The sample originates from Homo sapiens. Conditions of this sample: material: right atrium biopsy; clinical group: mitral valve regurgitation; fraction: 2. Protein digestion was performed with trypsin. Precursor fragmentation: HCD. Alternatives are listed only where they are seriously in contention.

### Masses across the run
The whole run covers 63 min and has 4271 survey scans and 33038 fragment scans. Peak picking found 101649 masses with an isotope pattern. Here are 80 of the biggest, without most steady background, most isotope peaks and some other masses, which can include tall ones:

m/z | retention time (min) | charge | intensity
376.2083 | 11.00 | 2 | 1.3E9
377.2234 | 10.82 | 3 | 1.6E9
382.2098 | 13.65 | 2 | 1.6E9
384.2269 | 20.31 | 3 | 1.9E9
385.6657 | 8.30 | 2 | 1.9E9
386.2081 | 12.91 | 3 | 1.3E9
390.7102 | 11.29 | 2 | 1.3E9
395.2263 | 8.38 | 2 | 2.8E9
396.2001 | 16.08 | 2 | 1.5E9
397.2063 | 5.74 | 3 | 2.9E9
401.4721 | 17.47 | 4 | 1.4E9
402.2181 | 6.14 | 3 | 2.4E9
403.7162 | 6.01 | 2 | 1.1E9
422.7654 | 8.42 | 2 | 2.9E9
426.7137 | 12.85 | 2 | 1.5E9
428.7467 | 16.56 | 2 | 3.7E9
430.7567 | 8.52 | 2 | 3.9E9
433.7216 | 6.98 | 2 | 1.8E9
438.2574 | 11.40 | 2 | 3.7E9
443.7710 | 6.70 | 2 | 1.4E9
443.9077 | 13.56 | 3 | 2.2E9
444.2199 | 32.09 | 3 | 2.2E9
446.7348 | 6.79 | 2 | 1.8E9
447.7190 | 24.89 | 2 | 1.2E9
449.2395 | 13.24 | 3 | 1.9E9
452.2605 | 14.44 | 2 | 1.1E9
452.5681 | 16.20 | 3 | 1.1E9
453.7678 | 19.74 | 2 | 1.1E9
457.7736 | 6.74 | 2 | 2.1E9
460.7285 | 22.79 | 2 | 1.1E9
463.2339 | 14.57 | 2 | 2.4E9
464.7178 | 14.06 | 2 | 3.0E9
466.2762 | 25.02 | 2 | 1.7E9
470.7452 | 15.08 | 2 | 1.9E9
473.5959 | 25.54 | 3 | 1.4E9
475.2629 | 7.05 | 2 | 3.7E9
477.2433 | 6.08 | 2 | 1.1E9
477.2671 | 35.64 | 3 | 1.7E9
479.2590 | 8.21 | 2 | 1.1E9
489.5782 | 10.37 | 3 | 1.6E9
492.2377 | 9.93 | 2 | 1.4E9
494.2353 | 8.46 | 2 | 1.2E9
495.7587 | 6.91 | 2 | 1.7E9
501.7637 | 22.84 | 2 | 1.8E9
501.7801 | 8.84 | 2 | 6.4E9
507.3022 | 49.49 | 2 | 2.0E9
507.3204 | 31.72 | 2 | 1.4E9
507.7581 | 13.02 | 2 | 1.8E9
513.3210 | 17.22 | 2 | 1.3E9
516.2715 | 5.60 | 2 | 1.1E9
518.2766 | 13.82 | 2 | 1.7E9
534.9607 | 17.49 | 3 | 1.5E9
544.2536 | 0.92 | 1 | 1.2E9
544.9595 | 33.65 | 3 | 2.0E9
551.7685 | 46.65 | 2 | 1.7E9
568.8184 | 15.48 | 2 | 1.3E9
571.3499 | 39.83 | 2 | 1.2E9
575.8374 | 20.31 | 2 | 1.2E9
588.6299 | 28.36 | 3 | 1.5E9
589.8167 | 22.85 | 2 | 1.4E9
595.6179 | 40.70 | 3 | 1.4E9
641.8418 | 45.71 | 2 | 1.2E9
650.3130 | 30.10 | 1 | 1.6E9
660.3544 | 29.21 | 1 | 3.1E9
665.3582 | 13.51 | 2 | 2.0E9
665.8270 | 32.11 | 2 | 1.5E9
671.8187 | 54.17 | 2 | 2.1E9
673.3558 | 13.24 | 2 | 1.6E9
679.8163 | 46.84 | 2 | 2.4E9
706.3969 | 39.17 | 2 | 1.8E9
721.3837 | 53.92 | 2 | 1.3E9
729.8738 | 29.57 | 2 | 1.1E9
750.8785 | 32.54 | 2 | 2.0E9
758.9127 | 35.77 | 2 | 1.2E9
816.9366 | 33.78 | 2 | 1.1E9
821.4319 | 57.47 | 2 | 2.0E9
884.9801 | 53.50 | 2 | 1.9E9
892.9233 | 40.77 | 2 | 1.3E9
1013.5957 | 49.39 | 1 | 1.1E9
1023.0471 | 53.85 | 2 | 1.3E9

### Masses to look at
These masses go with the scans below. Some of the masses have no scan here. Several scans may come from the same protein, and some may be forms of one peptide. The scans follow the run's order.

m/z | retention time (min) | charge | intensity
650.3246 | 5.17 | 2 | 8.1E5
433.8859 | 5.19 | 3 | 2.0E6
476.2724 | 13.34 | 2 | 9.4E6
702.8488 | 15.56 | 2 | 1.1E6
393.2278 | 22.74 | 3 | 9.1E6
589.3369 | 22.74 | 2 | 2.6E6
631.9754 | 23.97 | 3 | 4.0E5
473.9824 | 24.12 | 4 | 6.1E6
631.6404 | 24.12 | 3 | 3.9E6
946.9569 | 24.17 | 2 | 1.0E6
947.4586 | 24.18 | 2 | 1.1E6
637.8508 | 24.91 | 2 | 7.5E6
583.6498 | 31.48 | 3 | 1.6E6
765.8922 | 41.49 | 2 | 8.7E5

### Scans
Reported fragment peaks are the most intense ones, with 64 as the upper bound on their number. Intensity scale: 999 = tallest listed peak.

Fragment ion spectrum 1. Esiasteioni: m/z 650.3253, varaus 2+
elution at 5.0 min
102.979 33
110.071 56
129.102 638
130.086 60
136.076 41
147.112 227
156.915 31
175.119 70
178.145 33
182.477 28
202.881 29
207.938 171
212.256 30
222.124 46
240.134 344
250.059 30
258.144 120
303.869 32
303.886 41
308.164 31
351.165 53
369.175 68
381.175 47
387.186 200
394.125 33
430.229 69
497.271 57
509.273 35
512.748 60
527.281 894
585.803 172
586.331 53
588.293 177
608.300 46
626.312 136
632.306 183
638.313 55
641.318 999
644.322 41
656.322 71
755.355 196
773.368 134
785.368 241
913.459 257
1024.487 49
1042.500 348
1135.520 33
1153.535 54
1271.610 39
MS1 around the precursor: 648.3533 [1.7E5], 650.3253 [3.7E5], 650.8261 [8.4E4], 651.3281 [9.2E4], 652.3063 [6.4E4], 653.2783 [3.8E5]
ID: EKEKEEPPGEK
Match probability: 0.99
Peak assignments: y1-18 = 129.102, y1-17 = 130.086, y1 = 147.112, b2-18 = 240.134, b2 = 258.144, b3-18 = 369.175, internal EPPG = 381.175, b3 = 387.186, y4 = 430.229, b4-18 = 497.271, y5-18 = 509.273, b9^2 = 512.748, y5 = 527.281, y10^2 = 585.803, b5-18 = 626.312, y6-18 = 638.313, p-18^2 = 641.318, b5 = 644.322, y6 = 656.322, b6-18 = 755.355, b6 = 773.368, y7 = 785.368, y8 = 913.459, b9 = 1024.487, y9 = 1042.500, b10-18 = 1135.520, b10 = 1153.535

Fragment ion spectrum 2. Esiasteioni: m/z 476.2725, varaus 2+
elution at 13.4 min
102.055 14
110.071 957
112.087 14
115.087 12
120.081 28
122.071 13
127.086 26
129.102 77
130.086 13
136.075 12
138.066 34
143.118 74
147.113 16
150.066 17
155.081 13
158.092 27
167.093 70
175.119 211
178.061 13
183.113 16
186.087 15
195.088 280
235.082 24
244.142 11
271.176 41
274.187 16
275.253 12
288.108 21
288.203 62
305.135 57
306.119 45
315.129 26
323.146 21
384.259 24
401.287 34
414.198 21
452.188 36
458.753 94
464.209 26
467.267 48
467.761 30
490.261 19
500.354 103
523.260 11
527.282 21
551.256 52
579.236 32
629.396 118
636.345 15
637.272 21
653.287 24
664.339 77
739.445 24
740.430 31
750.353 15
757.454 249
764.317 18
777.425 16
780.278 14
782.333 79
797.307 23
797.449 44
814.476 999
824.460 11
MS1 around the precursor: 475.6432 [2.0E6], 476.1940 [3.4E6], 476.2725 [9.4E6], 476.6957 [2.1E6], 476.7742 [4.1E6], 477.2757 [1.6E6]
ID: GHLDQLIR
Match probability: 0.40
Alternative assignments: GHLDQLLR [0.40]; HGLDQLIR [0.10]
Peak assignments (top candidate): immonium H = 110.071, immonium R-17 = 112.087, y1-17 = 158.092, a2 = 167.093, y1 = 175.119, b2 = 195.088, y2-17 = 271.176, y2 = 288.203, y3-17 = 384.259, y3 = 401.287, p-18^2 = 467.267, p-17^2 = 467.761, a5 = 523.260, b5 = 551.256, a6 = 636.345, b6 = 664.339, y6-18 = 739.445, y6-17 = 740.430, y6 = 757.454, b7 = 777.425

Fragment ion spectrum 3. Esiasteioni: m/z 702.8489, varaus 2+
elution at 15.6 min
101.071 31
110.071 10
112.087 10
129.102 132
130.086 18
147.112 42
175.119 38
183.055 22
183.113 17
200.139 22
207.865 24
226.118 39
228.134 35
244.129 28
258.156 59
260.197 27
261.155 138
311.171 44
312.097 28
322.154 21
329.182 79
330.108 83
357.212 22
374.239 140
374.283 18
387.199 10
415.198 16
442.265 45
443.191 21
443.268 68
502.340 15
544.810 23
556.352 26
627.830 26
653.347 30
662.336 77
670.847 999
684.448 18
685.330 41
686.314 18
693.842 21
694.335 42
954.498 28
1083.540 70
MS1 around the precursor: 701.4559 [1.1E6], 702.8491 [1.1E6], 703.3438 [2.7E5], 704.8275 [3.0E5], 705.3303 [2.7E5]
ID: RALEQQVEEM(+15.99)R
Match probability: 0.90
Peak assignments: immonium Q = 101.071, immonium R-17 = 112.087, y1 = 175.119, y2-64 = 258.156, y2 = 322.154, y3-64 = 387.199, p-64^2 = 670.847, p-18^2 = 693.842, p-17^2 = 694.335, b8 = 954.498, b9 = 1083.540

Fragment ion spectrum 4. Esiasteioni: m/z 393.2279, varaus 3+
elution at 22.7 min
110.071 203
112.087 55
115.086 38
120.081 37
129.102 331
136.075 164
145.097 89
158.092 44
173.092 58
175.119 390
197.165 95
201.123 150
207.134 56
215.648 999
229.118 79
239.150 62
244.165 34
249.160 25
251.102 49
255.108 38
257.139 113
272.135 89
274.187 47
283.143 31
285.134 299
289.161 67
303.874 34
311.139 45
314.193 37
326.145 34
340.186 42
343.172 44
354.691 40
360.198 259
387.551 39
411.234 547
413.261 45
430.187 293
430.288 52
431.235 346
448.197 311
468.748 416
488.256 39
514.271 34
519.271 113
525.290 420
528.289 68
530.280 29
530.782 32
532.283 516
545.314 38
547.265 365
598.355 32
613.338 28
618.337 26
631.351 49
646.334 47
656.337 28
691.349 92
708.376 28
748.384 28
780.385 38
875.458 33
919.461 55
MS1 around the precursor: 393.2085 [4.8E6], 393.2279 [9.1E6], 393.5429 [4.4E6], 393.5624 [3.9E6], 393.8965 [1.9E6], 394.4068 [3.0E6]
ID: KIDLYDVRR
Match probability: 0.99
Peak assignments: immonium R-17 = 112.087, immonium Y = 136.075, y1-17 = 158.092, y1 = 175.119, internal ID-28 = 201.123, y3-17^2 = 207.134, y3^2 = 215.648, internal ID = 229.118, y2-17 = 314.193, b3-17 = 340.186, y5^2 = 354.691, p-17^3 = 387.551, y6^2 = 411.234, y3-17 = 413.261, y3 = 430.288, y7^2 = 468.748, y8^2 = 525.290, y4-17 = 528.289, y4 = 545.314, y5-17 = 691.349, y5 = 708.376, b6 = 748.384, y7-17 = 919.461

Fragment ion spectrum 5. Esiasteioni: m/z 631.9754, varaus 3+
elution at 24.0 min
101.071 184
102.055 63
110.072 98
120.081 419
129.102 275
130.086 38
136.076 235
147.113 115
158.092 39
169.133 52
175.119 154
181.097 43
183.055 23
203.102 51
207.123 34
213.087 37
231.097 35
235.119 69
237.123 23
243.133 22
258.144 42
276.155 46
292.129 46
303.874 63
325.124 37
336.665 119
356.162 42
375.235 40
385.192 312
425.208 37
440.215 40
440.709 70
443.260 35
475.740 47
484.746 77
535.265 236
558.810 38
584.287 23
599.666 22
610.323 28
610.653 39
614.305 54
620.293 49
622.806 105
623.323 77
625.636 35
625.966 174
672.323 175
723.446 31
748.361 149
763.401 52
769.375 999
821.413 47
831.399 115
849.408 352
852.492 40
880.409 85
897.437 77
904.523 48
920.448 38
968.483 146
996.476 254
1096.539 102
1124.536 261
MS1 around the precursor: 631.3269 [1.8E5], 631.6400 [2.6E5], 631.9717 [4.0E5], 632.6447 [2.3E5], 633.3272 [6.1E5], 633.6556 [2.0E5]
ID: LYREGETFQPHC(+57.02)SIR isolated at M+1
Match probability: 0.99
Peak assignments: immonium Q = 101.071, immonium E = 102.055, immonium H = 110.072, immonium F = 120.081, immonium Y = 136.076, y1-17 = 158.092, y1 = 175.119, internal ET-28 = 203.102, internal PH-28 = 207.123, internal ET-18 = 213.087, internal ET = 231.097, internal PH = 235.119, y5^2 = 336.665, y3 = 375.235, y6^2 = 385.192, b7^2 = 425.208, y7-18^2 = 440.215, y7-17^2 = 440.709, y4 = 535.265, p-18^3 = 625.636, p-17^3 = 625.966, y5 = 672.323, b6 = 748.361, y6 = 769.375, a7 = 821.413, b7-18 = 831.399, b7 = 849.408, y7-17 = 880.409, y7 = 897.437, a8 = 968.483, b8 = 996.476, a9 = 1096.539, b9 = 1124.536

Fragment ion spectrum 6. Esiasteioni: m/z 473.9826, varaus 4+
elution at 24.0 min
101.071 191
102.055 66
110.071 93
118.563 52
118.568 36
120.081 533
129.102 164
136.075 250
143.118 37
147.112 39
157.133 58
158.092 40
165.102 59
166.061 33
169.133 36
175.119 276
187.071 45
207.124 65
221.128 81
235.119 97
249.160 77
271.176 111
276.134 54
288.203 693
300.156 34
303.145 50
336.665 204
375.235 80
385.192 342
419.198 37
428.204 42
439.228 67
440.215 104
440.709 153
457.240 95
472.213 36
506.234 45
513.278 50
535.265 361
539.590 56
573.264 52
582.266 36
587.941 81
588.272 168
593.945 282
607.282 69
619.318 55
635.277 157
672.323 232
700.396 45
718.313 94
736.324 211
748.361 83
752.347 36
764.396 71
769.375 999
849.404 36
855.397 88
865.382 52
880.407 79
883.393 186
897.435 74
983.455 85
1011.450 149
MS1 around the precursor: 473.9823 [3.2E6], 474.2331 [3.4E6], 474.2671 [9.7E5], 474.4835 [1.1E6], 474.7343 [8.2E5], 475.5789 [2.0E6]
ID: LYREGETFQPHC(+57.02)SIR
Match probability: 0.99
Peak assignments: immonium Q = 101.071, immonium E = 102.055, immonium H = 110.071, immonium F = 120.081, immonium Y = 136.075, y1-17 = 158.092, y1 = 175.119, internal EG = 187.071, internal PH-28 = 207.124, internal PH = 235.119, a2 = 249.160, y2-17 = 271.176, internal FQ = 276.134, y2 = 288.203, y5^2 = 336.665, y3 = 375.235, y6^2 = 385.192, y7-18^2 = 440.215, y7-17^2 = 440.709, internal REGE = 472.213, internal YREG = 506.234, y4 = 535.265, y13^3 = 539.590, y14^3 = 593.945, b5 = 619.318, y5 = 672.323, b6 = 748.361, y6-17 = 752.347, y6 = 769.375, b7 = 849.404, y7-17 = 880.407, y7 = 897.435

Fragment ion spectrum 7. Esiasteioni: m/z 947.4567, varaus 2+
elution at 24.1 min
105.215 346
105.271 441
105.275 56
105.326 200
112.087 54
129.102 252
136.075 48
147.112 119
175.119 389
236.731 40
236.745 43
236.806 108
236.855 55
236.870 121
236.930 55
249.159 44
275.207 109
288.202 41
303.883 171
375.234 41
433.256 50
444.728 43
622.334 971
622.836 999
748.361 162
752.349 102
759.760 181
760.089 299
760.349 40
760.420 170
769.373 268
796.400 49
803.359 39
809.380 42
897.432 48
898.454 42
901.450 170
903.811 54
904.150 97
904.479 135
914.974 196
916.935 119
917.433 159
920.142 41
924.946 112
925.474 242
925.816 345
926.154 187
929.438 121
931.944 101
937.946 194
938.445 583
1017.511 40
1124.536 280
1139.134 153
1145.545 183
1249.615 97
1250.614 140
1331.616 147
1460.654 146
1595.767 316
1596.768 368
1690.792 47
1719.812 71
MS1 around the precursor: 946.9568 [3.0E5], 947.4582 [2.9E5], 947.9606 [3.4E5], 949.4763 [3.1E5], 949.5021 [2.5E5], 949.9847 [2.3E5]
ID: LYREGETFQPHC(+57.02)SIR isolated at M+1
Match probability: 0.99
Peak assignments: immonium R-17 = 112.087, immonium Y = 136.075, y1 = 175.119, a2 = 249.159, y2 = 288.202, y3 = 375.234, b3 = 433.256, b6 = 748.361, y6-17 = 752.349, y6 = 769.373, b13^2 = 803.359, y7 = 897.432, p-18^2 = 937.946, p-17^2 = 938.445, b9 = 1124.536, y9 = 1145.545, y11 = 1331.616, y12 = 1460.654

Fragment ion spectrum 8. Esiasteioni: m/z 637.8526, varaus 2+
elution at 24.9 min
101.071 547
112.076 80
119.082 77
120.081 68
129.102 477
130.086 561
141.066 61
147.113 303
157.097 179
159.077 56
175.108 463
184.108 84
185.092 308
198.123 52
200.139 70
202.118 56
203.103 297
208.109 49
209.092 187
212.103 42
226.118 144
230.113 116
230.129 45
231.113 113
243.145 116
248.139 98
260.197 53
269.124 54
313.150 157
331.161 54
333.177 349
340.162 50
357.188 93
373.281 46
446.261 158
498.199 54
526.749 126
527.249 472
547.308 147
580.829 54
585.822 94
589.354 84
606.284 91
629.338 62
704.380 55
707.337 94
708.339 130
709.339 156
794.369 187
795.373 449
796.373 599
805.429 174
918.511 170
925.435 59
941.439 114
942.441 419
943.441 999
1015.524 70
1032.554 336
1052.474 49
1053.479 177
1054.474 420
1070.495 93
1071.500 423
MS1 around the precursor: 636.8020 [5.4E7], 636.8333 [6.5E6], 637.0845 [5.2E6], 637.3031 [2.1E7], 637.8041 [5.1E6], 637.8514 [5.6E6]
ID: NKNLTDTDLIK
Match probability: 0.99
Peak assignments: y1-18 = 129.102, y1-17 = 130.086, y1 = 147.113, b2-17 = 226.118, b2 = 243.145, y2 = 260.197, b3-17 = 340.162, b3 = 357.188, y3 = 373.281, y10^2 = 580.829, y5 = 589.354, p-17^2 = 629.338, y6 = 704.380, y7 = 805.429, y8 = 918.511, y9 = 1032.554
Likely also present: TTQFSC(+57.02)TLGEK [z=2] - b2 = 203.103, b3 = 331.161, y3 = 333.177, y4 = 446.261, y5 = 547.308, y6 = 707.337, y7 = 794.369, y8 = 941.439

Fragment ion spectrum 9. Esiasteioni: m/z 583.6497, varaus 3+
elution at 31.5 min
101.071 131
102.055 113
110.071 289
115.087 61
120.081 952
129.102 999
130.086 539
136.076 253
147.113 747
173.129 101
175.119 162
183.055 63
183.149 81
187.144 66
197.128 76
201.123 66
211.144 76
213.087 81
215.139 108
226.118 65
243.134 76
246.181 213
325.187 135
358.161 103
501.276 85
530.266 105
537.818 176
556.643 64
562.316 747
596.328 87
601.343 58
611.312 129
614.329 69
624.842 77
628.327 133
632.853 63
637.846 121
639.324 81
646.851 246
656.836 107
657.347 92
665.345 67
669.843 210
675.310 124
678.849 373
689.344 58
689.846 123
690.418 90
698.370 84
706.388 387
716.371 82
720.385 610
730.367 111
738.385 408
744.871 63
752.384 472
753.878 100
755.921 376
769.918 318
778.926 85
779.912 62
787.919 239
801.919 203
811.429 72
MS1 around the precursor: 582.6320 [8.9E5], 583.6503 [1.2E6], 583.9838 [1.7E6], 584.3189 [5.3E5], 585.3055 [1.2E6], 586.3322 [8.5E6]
ID: RM(+15.99)LEEERVPVTFVK
Match probability: 0.90
Peak assignments: immonium E = 102.055, immonium F = 120.081, y1-18 = 129.102, y1-17 = 130.086, y1 = 147.113, y3^2 = 197.128, y2 = 246.181, b8^2 = 530.266, y9^2 = 537.818, p-64^3 = 562.316, b5-64 = 611.312, b10^2 = 628.327, b11-18^2 = 669.843, b5 = 675.310, b11^2 = 678.849, y6 = 690.418, b12^2 = 752.384, y13-18^2 = 787.919, b13^2 = 801.919

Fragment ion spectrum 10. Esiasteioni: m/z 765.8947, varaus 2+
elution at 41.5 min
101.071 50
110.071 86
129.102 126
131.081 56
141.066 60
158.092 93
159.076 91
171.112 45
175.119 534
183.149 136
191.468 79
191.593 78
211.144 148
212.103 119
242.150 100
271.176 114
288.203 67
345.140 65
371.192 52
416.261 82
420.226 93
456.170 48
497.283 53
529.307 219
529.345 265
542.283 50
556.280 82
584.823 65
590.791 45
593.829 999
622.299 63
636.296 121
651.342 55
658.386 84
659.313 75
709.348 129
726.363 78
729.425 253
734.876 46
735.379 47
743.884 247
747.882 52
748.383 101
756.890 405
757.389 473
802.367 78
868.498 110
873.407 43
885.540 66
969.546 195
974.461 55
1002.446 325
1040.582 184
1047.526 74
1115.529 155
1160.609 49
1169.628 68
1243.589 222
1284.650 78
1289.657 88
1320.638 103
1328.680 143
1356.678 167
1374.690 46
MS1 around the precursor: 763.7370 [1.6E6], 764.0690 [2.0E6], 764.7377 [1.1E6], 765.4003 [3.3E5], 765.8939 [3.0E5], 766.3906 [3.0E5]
ID: GTADEATRAEIQIR
Match probability: 0.99
Peak assignments: immonium Q = 101.071, a2 = 131.081, b2-18 = 141.066, y1-17 = 158.092, b2 = 159.076, y1 = 175.119, b3-18 = 212.103, internal IQ = 242.150, y2-17 = 271.176, y2 = 288.203, b4 = 345.140, internal EIQ = 371.192, y3 = 416.261, b5-18 = 456.170, y9^2 = 529.307, y4 = 529.345, y10-18^2 = 584.823, y10^2 = 593.829, b12^2 = 622.299, y11^2 = 651.342, y5 = 658.386, y6 = 729.425, p-18^2 = 756.890, p-17^2 = 757.389, b8 = 802.367, y7-17 = 868.498, b9 = 873.407, y8-17 = 969.546, b10 = 1002.446, y9-17 = 1040.582, b11 = 1115.529, y10-17 = 1169.628, b12 = 1243.589, y11-17 = 1284.650, a13 = 1328.680, b13 = 1356.678

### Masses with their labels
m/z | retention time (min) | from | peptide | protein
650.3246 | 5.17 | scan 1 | EKEKEEPPGEK | AFG3L2
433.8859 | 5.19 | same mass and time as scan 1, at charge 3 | EKEKEEPPGEK | AFG3L2
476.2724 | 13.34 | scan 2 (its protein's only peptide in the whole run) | GHLDQLIR (only a guess) | PRAMEF12 (or a close relative), if the peptide is right (rests on one peptide)
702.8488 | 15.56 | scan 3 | RALEQQVEEM(+15.99)R | MYH10
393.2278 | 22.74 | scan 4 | KIDLYDVRR | CACNA2D1 (or a close relative)
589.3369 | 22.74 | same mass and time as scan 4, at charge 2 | KIDLYDVRR | CACNA2D1 (or a close relative)
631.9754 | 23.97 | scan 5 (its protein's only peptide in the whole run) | LYREGETFQPHC(+57.02)SIR isolated at M+1 | CCN5 (rests on one peptide)
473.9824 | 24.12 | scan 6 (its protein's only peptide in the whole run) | LYREGETFQPHC(+57.02)SIR | CCN5 (rests on one peptide)
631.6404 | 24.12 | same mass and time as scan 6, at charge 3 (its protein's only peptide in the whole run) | LYREGETFQPHC(+57.02)SIR | CCN5 (rests on one peptide)
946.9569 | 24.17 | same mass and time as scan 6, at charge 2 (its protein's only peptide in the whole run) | LYREGETFQPHC(+57.02)SIR | CCN5 (rests on one peptide)
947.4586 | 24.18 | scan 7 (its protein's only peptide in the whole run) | LYREGETFQPHC(+57.02)SIR isolated at M+1 | CCN5 (rests on one peptide)
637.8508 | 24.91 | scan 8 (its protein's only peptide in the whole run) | NKNLTDTDLIK | LYRM1 (rests on one peptide)
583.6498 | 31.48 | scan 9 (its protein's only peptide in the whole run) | RM(+15.99)LEEERVPVTFVK | LMOD3 (rests on one peptide)
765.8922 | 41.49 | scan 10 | GTADEATRAEIQIR | ATP5F1D